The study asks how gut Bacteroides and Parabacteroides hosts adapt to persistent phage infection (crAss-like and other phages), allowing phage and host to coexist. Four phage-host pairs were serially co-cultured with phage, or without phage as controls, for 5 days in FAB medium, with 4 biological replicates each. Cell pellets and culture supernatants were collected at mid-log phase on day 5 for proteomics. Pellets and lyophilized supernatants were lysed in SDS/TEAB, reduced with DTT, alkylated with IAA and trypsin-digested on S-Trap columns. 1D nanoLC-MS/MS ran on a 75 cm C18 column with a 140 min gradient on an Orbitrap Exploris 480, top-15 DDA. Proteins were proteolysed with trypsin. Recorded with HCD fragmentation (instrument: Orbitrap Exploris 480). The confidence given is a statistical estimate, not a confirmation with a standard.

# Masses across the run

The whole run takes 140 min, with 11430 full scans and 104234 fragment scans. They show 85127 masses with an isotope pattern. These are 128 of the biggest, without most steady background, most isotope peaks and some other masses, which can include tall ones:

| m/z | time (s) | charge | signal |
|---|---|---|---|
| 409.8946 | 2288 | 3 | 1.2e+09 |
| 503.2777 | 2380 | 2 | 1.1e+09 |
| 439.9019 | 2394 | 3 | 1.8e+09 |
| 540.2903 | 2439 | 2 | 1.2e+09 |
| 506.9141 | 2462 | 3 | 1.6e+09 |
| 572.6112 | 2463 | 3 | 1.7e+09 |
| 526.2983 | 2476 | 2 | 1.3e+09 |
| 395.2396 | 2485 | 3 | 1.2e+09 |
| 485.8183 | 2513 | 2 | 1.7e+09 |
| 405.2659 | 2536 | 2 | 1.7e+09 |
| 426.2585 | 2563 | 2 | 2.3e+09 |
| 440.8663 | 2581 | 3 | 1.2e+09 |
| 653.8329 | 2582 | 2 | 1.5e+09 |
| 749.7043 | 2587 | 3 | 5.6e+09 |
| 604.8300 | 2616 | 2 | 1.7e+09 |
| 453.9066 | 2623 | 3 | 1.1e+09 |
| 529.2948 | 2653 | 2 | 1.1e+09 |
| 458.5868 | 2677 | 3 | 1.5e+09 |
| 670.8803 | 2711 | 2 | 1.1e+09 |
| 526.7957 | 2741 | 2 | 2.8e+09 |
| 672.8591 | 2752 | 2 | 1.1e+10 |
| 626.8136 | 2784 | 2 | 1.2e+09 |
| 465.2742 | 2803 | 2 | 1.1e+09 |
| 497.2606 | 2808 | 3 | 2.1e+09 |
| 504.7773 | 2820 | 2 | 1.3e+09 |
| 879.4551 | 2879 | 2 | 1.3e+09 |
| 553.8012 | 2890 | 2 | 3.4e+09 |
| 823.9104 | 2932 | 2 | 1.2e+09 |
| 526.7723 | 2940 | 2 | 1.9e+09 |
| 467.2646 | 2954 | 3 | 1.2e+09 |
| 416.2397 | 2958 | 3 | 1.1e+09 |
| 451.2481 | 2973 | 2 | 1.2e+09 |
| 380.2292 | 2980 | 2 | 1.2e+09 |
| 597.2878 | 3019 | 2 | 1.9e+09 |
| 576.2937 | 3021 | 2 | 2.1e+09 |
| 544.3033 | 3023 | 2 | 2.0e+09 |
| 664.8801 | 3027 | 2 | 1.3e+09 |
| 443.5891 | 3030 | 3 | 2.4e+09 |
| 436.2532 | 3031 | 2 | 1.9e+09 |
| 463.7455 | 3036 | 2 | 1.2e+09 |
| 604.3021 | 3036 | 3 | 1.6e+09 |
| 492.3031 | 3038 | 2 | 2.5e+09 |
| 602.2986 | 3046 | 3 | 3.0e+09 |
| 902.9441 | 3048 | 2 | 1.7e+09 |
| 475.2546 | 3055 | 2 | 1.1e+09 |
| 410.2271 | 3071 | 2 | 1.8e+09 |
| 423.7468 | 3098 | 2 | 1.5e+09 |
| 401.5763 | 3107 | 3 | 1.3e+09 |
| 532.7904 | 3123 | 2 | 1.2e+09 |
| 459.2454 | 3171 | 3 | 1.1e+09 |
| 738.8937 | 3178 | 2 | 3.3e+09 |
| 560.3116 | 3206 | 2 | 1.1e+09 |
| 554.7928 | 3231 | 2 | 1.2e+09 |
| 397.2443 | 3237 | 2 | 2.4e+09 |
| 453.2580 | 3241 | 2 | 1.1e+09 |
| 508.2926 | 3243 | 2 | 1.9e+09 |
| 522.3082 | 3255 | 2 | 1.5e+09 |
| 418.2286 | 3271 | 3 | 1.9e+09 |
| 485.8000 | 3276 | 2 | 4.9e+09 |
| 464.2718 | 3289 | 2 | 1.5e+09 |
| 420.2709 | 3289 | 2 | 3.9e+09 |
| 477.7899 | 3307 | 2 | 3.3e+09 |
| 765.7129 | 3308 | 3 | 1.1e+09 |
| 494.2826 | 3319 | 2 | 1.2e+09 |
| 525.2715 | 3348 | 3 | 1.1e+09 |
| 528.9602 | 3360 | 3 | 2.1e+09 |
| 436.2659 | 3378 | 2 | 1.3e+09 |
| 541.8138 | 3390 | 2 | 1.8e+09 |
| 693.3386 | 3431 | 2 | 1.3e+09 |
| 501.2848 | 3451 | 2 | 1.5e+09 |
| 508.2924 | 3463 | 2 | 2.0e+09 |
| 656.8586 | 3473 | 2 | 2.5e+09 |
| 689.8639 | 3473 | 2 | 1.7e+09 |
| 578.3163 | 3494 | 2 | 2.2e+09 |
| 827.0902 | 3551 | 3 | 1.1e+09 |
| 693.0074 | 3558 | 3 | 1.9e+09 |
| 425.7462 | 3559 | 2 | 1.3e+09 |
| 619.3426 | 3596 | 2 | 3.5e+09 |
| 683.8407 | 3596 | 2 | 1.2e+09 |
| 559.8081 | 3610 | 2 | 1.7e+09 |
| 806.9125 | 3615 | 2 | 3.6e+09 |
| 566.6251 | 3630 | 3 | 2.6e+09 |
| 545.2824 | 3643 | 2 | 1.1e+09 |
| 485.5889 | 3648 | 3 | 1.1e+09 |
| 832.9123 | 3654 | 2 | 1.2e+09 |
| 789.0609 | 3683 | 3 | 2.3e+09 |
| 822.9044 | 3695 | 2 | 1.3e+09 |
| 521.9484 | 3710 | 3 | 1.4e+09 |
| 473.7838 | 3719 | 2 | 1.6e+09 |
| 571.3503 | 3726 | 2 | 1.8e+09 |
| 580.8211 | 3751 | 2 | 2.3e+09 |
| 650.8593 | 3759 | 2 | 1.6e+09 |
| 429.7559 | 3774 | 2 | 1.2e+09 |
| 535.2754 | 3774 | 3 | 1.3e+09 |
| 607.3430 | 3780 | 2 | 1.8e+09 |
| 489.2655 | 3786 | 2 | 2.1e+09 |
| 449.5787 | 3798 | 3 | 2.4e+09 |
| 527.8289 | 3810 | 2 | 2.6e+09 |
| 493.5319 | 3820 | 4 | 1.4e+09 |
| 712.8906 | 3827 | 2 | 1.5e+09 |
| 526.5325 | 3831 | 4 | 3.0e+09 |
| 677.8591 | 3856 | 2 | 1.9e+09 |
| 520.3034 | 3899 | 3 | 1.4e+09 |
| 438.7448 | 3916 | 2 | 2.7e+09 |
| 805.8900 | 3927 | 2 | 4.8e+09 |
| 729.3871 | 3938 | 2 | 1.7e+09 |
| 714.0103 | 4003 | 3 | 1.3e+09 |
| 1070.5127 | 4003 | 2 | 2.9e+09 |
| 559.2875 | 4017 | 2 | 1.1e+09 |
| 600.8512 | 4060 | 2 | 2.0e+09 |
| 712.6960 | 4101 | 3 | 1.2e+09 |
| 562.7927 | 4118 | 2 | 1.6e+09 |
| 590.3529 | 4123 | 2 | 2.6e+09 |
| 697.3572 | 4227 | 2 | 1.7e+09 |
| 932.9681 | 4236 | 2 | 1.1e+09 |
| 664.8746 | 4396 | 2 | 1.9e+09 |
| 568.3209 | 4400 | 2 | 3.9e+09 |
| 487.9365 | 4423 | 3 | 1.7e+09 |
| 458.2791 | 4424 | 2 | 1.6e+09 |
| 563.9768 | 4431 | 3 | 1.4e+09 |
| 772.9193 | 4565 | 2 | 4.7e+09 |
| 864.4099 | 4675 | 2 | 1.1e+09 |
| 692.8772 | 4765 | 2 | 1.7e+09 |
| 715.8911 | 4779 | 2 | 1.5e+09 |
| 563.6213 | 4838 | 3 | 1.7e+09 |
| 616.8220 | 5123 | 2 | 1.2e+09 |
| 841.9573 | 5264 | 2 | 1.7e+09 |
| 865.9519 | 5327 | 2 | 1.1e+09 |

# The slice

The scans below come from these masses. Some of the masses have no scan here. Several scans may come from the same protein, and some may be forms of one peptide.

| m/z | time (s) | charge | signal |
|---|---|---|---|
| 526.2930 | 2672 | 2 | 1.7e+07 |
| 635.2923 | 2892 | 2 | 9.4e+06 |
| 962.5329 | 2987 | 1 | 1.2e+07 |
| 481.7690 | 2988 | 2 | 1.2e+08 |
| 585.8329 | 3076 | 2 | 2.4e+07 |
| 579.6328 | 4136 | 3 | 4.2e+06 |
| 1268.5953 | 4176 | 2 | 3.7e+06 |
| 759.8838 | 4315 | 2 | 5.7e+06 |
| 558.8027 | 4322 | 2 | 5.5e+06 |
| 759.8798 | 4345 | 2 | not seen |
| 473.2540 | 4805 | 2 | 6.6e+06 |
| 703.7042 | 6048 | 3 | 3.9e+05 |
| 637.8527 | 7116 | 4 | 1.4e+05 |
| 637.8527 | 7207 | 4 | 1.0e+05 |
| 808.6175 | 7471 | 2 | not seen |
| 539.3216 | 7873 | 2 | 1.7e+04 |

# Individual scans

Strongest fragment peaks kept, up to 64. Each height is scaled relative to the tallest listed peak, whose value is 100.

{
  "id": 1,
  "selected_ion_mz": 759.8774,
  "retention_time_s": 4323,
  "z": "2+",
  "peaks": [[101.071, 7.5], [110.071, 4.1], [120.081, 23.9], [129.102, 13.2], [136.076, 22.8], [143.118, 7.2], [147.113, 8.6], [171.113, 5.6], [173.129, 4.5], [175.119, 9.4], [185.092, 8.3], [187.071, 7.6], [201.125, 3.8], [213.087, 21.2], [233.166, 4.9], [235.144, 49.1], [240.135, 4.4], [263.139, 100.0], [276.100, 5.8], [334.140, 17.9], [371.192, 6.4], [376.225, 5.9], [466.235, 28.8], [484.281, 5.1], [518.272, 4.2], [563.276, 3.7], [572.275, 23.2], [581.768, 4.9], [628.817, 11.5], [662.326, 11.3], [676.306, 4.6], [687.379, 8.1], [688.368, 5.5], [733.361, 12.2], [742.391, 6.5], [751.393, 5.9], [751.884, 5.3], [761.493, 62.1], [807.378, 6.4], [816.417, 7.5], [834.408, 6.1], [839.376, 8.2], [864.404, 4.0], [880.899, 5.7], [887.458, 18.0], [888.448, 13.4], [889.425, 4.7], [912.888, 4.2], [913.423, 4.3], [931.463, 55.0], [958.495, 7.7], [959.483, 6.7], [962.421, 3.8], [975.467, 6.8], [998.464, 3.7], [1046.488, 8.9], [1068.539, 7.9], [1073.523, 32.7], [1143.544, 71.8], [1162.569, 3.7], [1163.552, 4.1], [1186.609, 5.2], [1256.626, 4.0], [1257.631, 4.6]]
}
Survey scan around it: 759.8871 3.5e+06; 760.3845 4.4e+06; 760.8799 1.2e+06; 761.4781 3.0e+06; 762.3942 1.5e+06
Candidate: VYIPDPTAGSGQWK
Assignment confidence: 90%
Fragment matches:
- imm(Q), 101.071
- y1-H2O, 129.102
- imm(Y), 136.076
- y1, 147.113
- int(PD-CO), 185.092
- int(PD), 213.087
- a2, 235.144
- b2, 263.139
- b3, 376.225
- y9^2, 466.235
- y4, 518.272
- y11^2, 572.275
- y12^2, 628.817
- y6, 662.326
- y7, 733.361
- y8, 834.408
- y9, 931.463
- y10, 1046.488
- y11, 1143.544
- y12, 1256.626
- y12 isotope, 1257.631

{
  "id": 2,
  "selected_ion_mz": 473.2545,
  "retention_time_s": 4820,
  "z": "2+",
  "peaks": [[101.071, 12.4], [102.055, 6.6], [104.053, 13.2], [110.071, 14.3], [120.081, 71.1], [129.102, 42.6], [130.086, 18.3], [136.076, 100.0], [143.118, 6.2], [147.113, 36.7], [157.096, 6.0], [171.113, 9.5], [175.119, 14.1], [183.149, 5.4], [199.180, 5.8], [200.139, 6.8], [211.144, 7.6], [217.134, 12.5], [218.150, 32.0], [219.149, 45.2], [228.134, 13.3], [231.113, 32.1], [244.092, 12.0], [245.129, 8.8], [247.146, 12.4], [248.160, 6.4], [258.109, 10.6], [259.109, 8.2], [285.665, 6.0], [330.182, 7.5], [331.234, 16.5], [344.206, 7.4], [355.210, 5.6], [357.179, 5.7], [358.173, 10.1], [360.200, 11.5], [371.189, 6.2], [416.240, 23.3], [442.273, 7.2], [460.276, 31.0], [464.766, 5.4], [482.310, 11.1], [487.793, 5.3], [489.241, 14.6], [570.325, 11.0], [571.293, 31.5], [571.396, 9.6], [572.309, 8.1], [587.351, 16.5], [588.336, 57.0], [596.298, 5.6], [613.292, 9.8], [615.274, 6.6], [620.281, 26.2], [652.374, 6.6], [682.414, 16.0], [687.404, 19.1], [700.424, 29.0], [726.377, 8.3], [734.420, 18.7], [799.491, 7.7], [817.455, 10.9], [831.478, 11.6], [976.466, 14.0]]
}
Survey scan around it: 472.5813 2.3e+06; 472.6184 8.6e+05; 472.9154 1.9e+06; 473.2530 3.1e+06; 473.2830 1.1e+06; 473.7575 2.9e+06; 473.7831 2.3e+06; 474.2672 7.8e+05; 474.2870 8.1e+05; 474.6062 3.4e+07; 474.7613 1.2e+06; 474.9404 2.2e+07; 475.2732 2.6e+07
Candidate: [-17.0265]-QFVQELAK
Assignment confidence: 99%
Fragment matches:
- imm(Q), 101.071
- imm(E), 102.055
- imm(F), 120.081
- y1-H2O, 129.102
- y1-NH3, 130.086
- y1, 147.113
- y2-H2O, 200.139
- y2, 218.150
- a2, 231.113
- b2, 259.109
- y5-H2O^2, 285.665
- a3, 330.182
- y3, 331.234
- y6^2, 344.206
- int(VQE), 357.179
- b3, 358.173
- y4-H2O, 442.273
- y4, 460.276
- y5-H2O, 570.325
- y5, 588.336
- b5, 615.274
- y6, 687.404
- y7-NH3, 817.455

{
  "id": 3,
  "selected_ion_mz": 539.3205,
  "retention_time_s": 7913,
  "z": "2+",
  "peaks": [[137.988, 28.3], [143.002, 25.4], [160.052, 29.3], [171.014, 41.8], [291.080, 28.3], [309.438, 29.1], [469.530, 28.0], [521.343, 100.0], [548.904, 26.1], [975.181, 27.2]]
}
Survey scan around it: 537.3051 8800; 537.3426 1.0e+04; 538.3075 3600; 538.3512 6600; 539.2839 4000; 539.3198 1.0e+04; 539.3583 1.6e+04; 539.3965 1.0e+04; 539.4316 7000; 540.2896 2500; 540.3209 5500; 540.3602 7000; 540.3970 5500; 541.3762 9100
Candidate: [+42.0106]-TQIATKFVK
Assignment confidence: 60%
Fragment matches:
- y4, 521.343

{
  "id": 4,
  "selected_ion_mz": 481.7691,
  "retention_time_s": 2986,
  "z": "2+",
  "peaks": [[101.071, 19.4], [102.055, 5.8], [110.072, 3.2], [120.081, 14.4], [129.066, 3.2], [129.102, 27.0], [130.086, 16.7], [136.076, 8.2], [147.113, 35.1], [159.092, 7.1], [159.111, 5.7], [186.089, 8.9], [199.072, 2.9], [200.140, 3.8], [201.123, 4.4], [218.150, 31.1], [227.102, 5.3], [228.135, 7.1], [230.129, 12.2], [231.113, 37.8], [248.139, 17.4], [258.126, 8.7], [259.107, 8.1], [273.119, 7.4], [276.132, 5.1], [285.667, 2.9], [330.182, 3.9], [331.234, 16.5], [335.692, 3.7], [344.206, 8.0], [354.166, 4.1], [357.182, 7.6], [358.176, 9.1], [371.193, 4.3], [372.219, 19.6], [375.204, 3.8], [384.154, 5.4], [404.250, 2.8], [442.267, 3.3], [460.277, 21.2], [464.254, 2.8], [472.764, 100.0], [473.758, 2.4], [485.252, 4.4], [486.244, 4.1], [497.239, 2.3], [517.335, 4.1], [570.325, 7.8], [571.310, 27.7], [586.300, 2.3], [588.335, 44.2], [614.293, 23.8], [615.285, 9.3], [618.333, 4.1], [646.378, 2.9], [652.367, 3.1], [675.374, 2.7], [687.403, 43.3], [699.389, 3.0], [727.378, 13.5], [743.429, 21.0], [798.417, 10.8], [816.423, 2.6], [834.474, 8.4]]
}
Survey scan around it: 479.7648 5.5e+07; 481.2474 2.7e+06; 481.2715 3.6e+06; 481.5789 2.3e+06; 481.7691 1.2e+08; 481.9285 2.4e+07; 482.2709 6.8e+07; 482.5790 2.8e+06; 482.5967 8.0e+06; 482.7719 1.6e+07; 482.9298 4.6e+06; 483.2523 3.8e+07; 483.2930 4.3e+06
Relative to scan 2, the neutral mass is about 17.03 Da heavier. The peaks in common include scan 2's y1, y2, y3, y4, y5, y6 and y6^2. Shifted by that mass: scan 2's b2 to 276.132, b3 to 375.204.
Candidate: QFVQELAK
Assignment confidence: 99%
Fragment matches:
- a1, 101.071
- imm(E), 102.055
- imm(F), 120.081
- y1-H2O, 129.102
- y1-NH3, 130.086
- y1, 147.113
- y2-H2O, 200.140
- y2-NH3, 201.123
- y2, 218.150
- int(VQ), 228.135
- a2, 248.139
- b2-H2O, 258.126
- b2-NH3, 259.107
- b2, 276.132
- y5-H2O^2, 285.667
- y3, 331.234
- y6-NH3^2, 335.692
- y6^2, 344.206
- b3-NH3, 358.176
- int(QEL), 371.193
- b3, 375.204
- y4-H2O, 442.267
- y4, 460.277
- prec-H2O^2, 472.764
- b4-H2O, 485.252
- y5-H2O, 570.325
- y5-NH3, 571.310
- y5, 588.335
- b5-H2O, 614.293
- y6, 687.403
- b6-H2O, 727.378
- b7-H2O, 798.417
- b7, 816.423
- y7, 834.474

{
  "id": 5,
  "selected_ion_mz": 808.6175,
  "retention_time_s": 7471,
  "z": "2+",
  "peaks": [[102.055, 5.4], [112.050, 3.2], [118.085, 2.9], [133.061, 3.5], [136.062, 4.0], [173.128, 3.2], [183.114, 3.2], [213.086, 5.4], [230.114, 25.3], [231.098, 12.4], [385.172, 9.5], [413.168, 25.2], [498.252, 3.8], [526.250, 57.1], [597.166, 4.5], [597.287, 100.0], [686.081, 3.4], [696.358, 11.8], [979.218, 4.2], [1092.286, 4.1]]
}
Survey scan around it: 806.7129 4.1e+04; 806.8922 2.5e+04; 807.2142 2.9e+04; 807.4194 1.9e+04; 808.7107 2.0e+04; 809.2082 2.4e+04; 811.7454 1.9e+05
Candidate: no reliable match

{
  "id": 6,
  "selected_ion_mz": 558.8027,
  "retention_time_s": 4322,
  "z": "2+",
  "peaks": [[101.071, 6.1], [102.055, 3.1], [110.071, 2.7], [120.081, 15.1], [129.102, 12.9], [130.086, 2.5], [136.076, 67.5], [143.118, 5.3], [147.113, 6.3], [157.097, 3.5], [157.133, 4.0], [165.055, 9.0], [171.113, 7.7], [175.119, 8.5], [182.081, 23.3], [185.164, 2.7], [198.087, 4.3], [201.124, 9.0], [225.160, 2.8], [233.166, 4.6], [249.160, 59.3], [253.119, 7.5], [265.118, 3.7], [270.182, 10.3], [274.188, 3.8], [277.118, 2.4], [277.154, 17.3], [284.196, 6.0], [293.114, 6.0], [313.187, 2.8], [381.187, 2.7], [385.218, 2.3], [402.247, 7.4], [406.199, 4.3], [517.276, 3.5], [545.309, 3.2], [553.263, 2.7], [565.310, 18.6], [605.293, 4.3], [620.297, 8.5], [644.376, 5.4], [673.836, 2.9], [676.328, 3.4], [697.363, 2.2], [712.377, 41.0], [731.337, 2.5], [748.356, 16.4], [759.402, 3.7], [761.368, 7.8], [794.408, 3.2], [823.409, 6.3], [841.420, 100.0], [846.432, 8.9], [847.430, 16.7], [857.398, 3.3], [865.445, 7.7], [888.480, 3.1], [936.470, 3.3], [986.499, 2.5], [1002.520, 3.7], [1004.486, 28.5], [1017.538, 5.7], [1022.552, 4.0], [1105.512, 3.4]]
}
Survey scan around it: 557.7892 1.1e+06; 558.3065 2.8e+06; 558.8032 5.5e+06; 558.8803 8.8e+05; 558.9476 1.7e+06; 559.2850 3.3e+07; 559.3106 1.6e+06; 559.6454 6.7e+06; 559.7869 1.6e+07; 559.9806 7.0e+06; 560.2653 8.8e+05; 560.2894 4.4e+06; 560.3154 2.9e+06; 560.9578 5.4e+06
Candidate: VGLVQWQMR
Assignment confidence: 90%
Fragment matches:
- imm(Q), 101.071
- a2, 129.102
- b2, 157.097
- y1, 175.119
- b3, 270.182
- y4, 620.297
- y5-NH3, 731.337
- y5, 748.356
- y6, 847.430
- y8, 1017.538
Looks chimeric with: LGVSDVADAIR, 2+, precursor 558.31. Ions: b2 171.113, y6 644.376, y7 759.402, y8 846.432, y10 1002.520

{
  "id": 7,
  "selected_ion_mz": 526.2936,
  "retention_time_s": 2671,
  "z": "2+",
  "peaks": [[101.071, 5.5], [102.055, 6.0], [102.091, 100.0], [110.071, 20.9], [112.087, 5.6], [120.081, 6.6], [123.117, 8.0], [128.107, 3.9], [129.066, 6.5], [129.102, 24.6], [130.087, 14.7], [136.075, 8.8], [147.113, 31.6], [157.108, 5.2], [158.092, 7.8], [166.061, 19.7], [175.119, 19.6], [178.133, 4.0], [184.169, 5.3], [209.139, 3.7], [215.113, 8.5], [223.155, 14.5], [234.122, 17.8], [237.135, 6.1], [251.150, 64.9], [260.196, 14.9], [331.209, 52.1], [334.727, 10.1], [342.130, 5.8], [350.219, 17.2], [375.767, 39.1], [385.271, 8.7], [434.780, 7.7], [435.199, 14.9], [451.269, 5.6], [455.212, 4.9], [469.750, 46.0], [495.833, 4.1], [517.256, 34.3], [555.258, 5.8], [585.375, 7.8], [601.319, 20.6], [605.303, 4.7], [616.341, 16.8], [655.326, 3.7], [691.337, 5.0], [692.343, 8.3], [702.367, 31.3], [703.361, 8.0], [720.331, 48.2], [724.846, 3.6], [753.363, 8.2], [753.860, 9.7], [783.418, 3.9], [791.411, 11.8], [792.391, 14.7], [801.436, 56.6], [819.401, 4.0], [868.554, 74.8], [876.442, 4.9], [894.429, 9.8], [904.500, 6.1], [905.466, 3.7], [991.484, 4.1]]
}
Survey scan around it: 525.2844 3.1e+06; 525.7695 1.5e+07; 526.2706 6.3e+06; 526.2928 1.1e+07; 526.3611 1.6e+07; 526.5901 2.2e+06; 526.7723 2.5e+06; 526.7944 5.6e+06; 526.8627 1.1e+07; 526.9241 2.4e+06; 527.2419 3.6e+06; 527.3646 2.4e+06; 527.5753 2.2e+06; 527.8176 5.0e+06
Candidate: LHVTPDEIK
Assignment confidence: 99%
Fragment matches:
- imm(E), 102.055
- imm(H), 110.071
- y1-H2O, 129.102
- y1-NH3, 130.087
- y1, 147.113
- a2, 223.155
- b2, 251.150
- y2, 260.196
- int(PDE), 342.130
- b3, 350.219
- b4, 451.269
- int(PDEI), 455.212
- y8^2, 469.750
- y5, 601.319
- y6, 702.367
- y7-H2O, 783.418
- b7, 792.391
- y7, 801.436
- b8, 905.466
Looks chimeric with: RYDLGDVGR, 2+, precursor 525.77. Ions: y1 175.119, y3 331.209, b3 435.199, b5 605.303, y6 616.341, b6 720.331, b7 819.401, y8 894.429

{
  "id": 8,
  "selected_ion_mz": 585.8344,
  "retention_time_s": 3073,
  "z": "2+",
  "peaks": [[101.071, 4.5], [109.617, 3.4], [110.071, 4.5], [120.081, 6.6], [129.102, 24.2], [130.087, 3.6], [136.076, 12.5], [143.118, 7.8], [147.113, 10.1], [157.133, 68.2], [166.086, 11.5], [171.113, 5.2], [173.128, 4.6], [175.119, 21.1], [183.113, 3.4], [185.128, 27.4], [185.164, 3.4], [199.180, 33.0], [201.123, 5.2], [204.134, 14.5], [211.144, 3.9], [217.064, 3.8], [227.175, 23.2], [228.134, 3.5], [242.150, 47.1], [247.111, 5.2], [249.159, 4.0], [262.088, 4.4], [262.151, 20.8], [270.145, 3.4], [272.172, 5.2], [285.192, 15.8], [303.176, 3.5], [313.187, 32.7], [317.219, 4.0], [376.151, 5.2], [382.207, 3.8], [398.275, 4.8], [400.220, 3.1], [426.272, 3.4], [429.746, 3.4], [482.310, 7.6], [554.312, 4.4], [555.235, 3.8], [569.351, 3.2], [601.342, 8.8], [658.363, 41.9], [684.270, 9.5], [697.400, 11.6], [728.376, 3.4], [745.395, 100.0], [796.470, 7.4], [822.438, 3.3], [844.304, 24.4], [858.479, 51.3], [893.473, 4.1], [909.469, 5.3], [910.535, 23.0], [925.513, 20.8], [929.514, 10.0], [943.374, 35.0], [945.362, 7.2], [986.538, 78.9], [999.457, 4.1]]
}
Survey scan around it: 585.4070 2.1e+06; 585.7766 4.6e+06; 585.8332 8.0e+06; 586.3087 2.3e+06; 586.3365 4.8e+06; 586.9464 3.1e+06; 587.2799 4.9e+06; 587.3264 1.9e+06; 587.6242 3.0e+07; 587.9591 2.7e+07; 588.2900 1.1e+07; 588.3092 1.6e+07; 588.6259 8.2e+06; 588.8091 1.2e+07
Candidate: AIGALSGGQLQR
Assignment confidence: 99%
Fragment matches:
- imm(Q), 101.071
- int(IG-CO), 143.118
- a2, 157.133
- int(IG), 171.113
- int(LS-CO), 173.128
- y1, 175.119
- int(LS-H2O), 183.113
- b2, 185.128
- int(LS), 201.123
- b3, 242.150
- a4, 285.192
- y2, 303.176
- b4, 313.187
- a5, 398.275
- b5, 426.272
- y8^2, 429.746
- y5, 601.342
- y6, 658.363
- y7, 745.395
- y8, 858.479
- y9, 929.514
- y10, 986.538
Looks chimeric with: VM[+15.9949]EVSQPPIR, 2+, precursor 586.31. Ions: b2 247.111, b3 376.151, y4 482.310, y6 697.400, y7 796.470, y8 925.513

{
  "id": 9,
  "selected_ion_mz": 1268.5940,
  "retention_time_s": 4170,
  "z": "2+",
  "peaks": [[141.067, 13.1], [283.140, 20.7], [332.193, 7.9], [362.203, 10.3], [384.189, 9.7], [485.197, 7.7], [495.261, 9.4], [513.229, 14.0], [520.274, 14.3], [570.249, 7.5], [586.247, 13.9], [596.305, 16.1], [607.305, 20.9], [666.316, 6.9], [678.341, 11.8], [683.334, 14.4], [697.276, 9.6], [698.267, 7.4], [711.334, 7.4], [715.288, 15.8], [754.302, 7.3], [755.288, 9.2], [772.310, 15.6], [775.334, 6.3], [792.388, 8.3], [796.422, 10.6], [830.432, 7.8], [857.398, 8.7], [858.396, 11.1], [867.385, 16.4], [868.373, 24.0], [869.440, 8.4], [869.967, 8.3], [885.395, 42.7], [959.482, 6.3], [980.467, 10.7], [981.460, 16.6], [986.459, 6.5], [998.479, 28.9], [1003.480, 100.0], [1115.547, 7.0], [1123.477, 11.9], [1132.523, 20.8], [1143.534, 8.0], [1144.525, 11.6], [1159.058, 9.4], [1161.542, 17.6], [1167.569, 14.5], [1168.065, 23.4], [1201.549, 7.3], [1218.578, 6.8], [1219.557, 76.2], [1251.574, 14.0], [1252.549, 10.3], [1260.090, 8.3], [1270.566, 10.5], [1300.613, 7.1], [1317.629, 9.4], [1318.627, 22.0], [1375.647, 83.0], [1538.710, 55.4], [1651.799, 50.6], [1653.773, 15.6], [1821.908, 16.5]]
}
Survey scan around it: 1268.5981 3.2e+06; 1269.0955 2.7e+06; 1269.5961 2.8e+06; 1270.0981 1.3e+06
Candidate: SDPANTEGILYGVSEPNNASGTGSAK
Assignment confidence: 99%
Fragment matches:
- int(PAN), 283.140
- y4, 362.203
- int(PANT), 384.189
- b5, 485.197
- int(PANTE), 513.229
- y6, 520.274
- int(PANTEG), 570.249
- b6, 586.247
- y7, 607.305
- y8, 678.341
- b7-H2O, 697.276
- b7-NH3, 698.267
- b7, 715.288
- b8-H2O, 754.302
- b8-NH3, 755.288
- b8, 772.310
- y9, 792.388
- a9, 857.398
- b9-H2O, 867.385
- b9-NH3, 868.373
- b9, 885.395
- b10-H2O, 980.467
- b10-NH3, 981.460
- y11-NH3, 986.459
- b10, 998.479
- y11, 1003.480
- y12, 1132.523
- b11-H2O, 1143.534
- b11-NH3, 1144.525
- y24-NH3^2, 1159.058
- b11, 1161.542
- y24^2, 1167.569
- y24^2 isotope, 1168.065
- b12-NH3, 1201.549
- y13, 1219.557
- prec-NH3^2, 1260.090
- b13-NH3, 1300.613
- b13, 1317.629
- y14, 1318.627
- y15, 1375.647
- y16, 1538.710
- y17, 1651.799
- y19, 1821.908

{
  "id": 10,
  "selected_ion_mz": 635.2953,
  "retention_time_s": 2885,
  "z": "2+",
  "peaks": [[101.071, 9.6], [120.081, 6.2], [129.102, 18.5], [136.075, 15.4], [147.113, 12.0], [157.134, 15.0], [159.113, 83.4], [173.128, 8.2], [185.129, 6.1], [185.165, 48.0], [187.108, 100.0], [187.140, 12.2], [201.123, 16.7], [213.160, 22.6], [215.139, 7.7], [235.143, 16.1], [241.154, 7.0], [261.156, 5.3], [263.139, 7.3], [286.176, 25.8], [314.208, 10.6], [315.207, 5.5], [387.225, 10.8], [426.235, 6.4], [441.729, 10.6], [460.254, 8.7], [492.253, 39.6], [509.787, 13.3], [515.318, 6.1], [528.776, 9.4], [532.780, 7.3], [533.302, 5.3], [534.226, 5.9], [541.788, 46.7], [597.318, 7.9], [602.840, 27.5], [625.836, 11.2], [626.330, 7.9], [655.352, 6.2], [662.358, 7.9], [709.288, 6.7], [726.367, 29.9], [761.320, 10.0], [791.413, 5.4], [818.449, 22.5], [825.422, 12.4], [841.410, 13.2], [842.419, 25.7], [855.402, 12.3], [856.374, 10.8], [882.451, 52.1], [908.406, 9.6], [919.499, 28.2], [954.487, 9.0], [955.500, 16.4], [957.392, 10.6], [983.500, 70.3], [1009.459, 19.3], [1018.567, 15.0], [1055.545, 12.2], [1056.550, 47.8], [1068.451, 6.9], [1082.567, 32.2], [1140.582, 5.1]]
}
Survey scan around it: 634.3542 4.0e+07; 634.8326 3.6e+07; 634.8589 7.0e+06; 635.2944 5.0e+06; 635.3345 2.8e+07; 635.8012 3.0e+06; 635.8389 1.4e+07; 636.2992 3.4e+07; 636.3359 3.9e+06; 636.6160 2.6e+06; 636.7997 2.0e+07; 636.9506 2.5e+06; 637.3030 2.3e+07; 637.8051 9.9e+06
Candidate: ALQTFDTDC[+57.0215]AK
Assignment confidence: 90%
Fragment matches:
- imm(Q), 101.071
- imm(F), 120.081
- y1-H2O, 129.102
- y1, 147.113
- a2, 157.134
- b2, 185.129
- y2-NH3, 201.123
- y9-H2O^2, 534.226
- y6, 709.288
- y8, 957.392
- y9-NH3, 1068.451
Looks chimeric with: SVVTGVEM[+15.9949]FRK, 2+, precursor 634.84. Ions: b2 187.108, b3 286.176, b4 387.225, y4 597.318, y7 882.451, y8 983.500, y9 1082.567

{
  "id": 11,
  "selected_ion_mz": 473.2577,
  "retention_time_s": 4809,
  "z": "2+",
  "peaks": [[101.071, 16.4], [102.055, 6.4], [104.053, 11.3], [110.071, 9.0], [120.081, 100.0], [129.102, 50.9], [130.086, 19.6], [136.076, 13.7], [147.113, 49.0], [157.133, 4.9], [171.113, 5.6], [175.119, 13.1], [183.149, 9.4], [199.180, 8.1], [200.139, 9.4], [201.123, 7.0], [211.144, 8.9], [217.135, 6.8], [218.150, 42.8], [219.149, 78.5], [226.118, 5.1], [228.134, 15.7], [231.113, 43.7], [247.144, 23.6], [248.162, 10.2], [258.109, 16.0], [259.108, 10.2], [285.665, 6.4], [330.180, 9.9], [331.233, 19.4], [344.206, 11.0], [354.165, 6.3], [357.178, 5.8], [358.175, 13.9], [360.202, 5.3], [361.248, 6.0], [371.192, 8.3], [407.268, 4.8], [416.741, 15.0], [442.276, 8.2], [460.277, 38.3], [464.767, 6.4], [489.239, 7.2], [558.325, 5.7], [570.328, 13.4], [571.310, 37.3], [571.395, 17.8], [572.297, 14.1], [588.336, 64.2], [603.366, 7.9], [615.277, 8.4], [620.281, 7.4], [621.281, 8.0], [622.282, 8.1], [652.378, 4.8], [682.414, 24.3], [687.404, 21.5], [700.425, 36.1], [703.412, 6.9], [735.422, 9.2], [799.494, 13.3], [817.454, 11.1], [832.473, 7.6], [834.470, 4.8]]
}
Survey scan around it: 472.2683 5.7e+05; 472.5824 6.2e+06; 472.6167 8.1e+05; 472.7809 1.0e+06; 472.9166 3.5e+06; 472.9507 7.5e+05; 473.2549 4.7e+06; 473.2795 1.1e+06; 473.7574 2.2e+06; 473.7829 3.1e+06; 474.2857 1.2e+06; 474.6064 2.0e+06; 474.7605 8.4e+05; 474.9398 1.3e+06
The same precursor as scan 2 and at about the same time. Recurring here: that scan's b5, y1, y2, y3, y4, y5, y6 and y6^2.
Candidate: [-17.0265]-QFVQELAK
Assignment confidence: 99%
Fragment matches:
- imm(Q), 101.071
- imm(E), 102.055
- imm(F), 120.081
- y1-H2O, 129.102
- y1-NH3, 130.086
- y1, 147.113
- y2-H2O, 200.139
- y2-NH3, 201.123
- y2, 218.150
- int(FV-CO), 219.149
- int(VQ), 228.134
- a2, 231.113
- int(FV), 247.144
- int(QE), 258.109
- b2, 259.108
- y5-H2O^2, 285.665
- a3, 330.180
- y3, 331.233
- y6^2, 344.206
- int(VQE), 357.178
- b3, 358.175
- int(QEL), 371.192
- y4, 460.277
- y5-H2O, 570.328
- y5-NH3, 571.310
- y5, 588.336
- b5, 615.277
- y6, 687.404
- y7, 834.470

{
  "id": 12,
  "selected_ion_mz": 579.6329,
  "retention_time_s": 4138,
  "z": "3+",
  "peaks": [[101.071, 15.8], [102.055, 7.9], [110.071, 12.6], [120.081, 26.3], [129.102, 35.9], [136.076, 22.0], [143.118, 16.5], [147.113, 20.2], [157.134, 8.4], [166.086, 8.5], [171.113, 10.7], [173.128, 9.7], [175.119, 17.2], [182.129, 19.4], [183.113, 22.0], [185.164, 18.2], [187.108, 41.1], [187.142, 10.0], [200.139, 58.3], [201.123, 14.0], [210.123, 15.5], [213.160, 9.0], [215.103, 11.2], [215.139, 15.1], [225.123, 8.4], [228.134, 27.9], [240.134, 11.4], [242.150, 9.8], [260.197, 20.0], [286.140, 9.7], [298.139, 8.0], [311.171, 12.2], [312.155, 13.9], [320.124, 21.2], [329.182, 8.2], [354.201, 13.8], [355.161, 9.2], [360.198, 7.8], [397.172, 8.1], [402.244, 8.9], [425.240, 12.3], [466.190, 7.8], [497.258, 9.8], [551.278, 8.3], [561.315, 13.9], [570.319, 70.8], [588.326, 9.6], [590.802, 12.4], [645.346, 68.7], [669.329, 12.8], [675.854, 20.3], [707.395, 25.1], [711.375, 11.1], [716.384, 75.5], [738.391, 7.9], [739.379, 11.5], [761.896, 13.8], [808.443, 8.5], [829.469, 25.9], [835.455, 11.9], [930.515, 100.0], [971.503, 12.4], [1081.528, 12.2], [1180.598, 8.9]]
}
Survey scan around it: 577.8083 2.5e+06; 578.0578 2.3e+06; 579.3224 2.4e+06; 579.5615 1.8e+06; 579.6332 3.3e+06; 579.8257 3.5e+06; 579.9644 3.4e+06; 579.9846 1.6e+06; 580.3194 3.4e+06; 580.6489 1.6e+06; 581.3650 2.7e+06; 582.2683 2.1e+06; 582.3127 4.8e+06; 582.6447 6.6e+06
Candidate: DVTAGIVEDVNKTYGR
Assignment confidence: 90%
Fragment matches:
- imm(E), 102.055
- imm(Y), 136.076
- y1, 175.119
- a2, 187.108
- b2, 215.103
- b3-H2O, 298.139
- y10^2, 590.802
- y12^2, 675.854
- y13^2, 711.375
- y6, 738.391
- y14^2, 761.896
- y9, 1081.528
- y10, 1180.598

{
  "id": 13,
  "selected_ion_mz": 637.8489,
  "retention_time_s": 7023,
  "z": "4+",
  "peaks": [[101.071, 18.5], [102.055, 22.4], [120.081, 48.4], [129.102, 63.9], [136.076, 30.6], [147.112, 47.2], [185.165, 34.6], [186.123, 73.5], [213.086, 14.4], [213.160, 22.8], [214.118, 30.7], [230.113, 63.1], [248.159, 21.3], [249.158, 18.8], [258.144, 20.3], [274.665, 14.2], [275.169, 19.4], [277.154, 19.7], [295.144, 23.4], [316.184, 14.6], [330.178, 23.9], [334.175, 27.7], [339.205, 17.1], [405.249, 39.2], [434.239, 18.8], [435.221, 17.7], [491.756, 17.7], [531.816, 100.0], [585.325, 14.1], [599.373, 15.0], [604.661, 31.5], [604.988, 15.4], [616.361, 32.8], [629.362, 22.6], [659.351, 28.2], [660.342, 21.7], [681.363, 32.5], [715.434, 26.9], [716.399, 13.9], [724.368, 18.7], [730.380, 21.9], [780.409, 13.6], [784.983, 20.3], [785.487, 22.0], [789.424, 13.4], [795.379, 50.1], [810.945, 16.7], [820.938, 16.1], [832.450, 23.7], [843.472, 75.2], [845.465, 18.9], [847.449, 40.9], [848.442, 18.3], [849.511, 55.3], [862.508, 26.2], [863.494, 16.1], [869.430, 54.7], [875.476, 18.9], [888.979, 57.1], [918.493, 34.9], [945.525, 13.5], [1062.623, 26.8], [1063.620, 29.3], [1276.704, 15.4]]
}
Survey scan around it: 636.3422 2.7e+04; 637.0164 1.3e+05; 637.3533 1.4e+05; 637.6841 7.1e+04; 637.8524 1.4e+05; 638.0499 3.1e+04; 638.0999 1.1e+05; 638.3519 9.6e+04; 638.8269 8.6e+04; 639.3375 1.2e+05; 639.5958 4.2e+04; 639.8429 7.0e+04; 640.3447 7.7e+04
Candidate: TGKFPQISATNKGEVQFVDLIGAK
Assignment confidence: 90%
Fragment matches:
- imm(Q), 101.071
- imm(E), 102.055
- imm(F), 120.081
- y1-H2O, 129.102
- y1, 147.112
- y3-NH3, 258.144
- y3, 275.169
- b6^2, 330.178
- b4, 434.239
- y6, 616.361
- b6, 659.351
- y7, 715.434
- b14^2, 730.380
- y16^2, 845.465
- y8, 862.508
- y17^2, 888.979
- y18^2, 945.525

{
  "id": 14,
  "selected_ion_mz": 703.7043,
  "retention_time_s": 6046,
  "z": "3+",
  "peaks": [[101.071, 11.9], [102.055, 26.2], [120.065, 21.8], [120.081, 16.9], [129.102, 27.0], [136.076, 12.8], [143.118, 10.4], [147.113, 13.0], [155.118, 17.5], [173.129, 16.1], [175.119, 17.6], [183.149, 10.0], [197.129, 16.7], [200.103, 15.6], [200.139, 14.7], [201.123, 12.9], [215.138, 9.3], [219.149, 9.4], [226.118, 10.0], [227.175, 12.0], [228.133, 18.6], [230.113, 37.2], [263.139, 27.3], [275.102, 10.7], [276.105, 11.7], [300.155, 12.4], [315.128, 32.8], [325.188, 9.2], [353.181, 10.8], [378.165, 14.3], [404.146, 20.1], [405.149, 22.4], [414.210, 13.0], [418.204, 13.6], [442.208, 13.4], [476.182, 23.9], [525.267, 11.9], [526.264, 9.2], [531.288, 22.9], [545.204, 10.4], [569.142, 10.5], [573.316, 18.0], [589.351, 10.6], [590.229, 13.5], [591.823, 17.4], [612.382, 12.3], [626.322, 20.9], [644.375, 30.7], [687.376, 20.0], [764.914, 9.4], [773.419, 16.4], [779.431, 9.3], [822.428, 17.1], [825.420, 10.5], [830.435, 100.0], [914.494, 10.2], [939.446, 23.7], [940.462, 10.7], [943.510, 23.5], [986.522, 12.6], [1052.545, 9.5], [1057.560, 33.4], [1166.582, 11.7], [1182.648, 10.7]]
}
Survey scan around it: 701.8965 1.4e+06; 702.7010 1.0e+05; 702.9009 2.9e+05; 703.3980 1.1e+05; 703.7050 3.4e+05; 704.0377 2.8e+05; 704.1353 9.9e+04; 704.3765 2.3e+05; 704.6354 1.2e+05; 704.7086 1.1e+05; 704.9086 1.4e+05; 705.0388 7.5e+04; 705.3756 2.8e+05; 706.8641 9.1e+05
Candidate: AGADPLTAQNINIGEILNER
Assignment confidence: 99%
Fragment matches:
- a2, 101.071
- imm(E), 102.055
- y1, 175.119
- b3, 200.103
- int(IGE), 300.155
- b4, 315.128
- y3, 418.204
- b6, 525.267
- y4, 531.288
- b7, 626.322
- y5, 644.375
- y6, 773.419
- b9, 825.420
- y7, 830.435
- b10, 939.446
- y8, 943.510
- b11, 1052.545
- y9, 1057.560
- b12, 1166.582

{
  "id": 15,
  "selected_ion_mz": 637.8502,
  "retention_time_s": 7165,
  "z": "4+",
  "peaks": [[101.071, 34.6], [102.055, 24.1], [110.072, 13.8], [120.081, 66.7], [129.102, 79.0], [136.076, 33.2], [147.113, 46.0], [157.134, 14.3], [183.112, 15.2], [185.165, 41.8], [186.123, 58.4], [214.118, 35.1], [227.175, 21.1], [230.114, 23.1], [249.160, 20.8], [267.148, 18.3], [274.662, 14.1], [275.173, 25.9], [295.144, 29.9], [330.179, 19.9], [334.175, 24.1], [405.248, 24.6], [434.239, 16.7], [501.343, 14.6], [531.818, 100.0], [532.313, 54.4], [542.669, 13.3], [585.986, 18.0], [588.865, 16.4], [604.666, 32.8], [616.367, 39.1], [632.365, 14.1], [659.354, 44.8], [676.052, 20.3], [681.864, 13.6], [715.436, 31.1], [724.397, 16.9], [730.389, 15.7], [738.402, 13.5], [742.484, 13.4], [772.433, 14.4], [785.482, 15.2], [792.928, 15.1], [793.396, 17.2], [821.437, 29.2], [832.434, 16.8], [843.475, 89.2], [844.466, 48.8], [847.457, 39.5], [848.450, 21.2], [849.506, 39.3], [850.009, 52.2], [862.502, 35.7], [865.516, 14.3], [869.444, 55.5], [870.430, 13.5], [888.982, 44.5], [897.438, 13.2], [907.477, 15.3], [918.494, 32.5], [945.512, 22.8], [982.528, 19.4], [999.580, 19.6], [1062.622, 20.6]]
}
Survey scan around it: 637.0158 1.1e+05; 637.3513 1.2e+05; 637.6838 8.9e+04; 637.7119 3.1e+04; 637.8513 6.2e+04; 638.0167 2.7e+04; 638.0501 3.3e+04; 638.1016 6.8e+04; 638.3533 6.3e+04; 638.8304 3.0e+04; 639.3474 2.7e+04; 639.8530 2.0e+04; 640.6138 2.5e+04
Same precursor as scan 13, but 2 min later. Recurring here: that scan's b14^2, y1, y3, y6, y7, y8, y17^2 and y18^2.
Candidate: TGKFPQISATNKGEVQFVDLIGAK
Assignment confidence: 90%
Fragment matches:
- imm(Q), 101.071
- imm(E), 102.055
- imm(F), 120.081
- y1-H2O, 129.102
- y1, 147.113
- y3, 275.173
- b6^2, 330.179
- b4, 434.239
- y5, 501.343
- y6, 616.367
- b6, 659.354
- y7, 715.436
- b14^2, 730.389
- b7, 772.433
- y8, 862.502
- y17^2, 888.982
- y18^2, 945.512

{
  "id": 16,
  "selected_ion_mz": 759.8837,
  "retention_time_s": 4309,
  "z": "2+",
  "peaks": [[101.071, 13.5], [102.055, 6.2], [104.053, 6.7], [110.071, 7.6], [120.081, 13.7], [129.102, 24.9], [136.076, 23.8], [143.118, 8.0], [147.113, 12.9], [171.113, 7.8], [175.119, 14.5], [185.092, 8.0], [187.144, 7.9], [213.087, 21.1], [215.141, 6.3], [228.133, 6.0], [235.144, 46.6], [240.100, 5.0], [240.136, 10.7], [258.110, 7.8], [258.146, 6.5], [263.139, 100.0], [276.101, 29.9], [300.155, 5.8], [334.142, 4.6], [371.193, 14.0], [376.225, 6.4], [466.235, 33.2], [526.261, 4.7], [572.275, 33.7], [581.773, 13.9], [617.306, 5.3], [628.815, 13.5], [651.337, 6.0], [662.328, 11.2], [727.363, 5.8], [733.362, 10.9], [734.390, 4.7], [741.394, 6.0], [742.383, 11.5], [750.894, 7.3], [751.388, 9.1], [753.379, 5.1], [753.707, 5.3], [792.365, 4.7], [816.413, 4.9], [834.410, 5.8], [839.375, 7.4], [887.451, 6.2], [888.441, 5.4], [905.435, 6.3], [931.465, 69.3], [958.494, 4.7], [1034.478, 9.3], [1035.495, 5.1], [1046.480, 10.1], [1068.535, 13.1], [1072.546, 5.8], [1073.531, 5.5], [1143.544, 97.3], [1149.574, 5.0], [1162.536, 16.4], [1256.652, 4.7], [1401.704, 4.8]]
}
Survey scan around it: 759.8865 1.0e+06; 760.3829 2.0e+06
Same precursor as scan 1 and at about the same time. Recurring here: scan 1's y7, y8, y9, y9^2, y10, y11, y11^2 and y12^2.
Candidate: VYIPDPTAGSGQWK
Assignment confidence: 99%
Fragment matches:
- imm(Q), 101.071
- y1-H2O, 129.102
- imm(Y), 136.076
- y1, 147.113
- int(PD-CO), 185.092
- int(PD), 213.087
- a2, 235.144
- b2, 263.139
- b3, 376.225
- y9^2, 466.235
- y11^2, 572.275
- y12^2, 628.815
- y6, 662.328
- y7, 733.362
- y8, 834.410
- y9, 931.465
- y10, 1046.480
- y11, 1143.544

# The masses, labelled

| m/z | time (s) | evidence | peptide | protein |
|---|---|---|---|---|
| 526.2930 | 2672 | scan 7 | LHVTPDEIK | Hydrolase, carbon-nitrogen family (A0A139KN45) |
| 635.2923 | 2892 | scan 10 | ALQTFDTDC[+57.0215]AK | Hydrolase, carbon-nitrogen family (A0A139KN45) |
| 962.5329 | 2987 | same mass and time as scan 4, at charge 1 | QFVQELAK | 4Fe-4S dicluster domain-containing protein (A0A414KZL5) |
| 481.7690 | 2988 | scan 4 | QFVQELAK | 4Fe-4S dicluster domain-containing protein (A0A414KZL5) |
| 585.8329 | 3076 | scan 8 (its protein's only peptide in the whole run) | AIGALSGGQLQR | znuC (rests on one peptide) |
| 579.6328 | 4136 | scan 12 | DVTAGIVEDVNKTYGR | RagB/SusD family nutrient uptake outer membrane protein (A0A3E4ILL1) |
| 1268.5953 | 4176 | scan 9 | SDPANTEGILYGVSEPNNASGTGSAK | RagB/SusD family nutrient uptake outer membrane protein (A0A3E4ILL1) |
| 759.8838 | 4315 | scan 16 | VYIPDPTAGSGQWK | RagB/SusD family nutrient uptake outer membrane protein (A0A3E4ILL1) |
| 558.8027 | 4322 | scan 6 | VGLVQWQMR | Hydrolase, carbon-nitrogen family (A0A139KN45) |
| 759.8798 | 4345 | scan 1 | VYIPDPTAGSGQWK | RagB/SusD family nutrient uptake outer membrane protein (A0A3E4ILL1) |
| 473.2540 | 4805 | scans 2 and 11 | [-17.0265]-QFVQELAK | 4Fe-4S dicluster domain-containing protein (A0A414KZL5) |
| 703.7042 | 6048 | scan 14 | AGADPLTAQNINIGEILNER | RagB/SusD family nutrient uptake outer membrane protein (A0A3E4ILL1) |
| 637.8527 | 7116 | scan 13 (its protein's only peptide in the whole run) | TGKFPQISATNKGEVQFVDLIGAK | SusD family (A0A173R432) (rests on one peptide) |
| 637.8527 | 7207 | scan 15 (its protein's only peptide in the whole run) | TGKFPQISATNKGEVQFVDLIGAK | SusD family (A0A173R432) (rests on one peptide) |
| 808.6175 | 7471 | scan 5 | unlabelled | - |
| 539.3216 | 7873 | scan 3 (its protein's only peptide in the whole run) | [+42.0106]-TQIATKFVK (uncertain) | Molybdenum ABC transporter ATP-binding protein (A0AAW4ZD90), if the peptide is right (rests on one peptide) |

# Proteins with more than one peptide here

- Scans 1, 9, 12, 14 and 16: 4 peptides of RagB/SusD family nutrient uptake outer membrane protein (DWX27_17400, A0A3E4ILL1, Bacteroides intestinalis). These scans cover residues 277-302, 335-350, 431-444 and 486-505 of its 636 residues.
- Scans 6, 7 and 10: 3 peptides of Hydrolase, carbon-nitrogen family (HMPREF2531_05399, A0A139KN45, Bacteroides intestinalis). These scans cover residues 227-235, 343-351 and 360-370 of its 510 residues.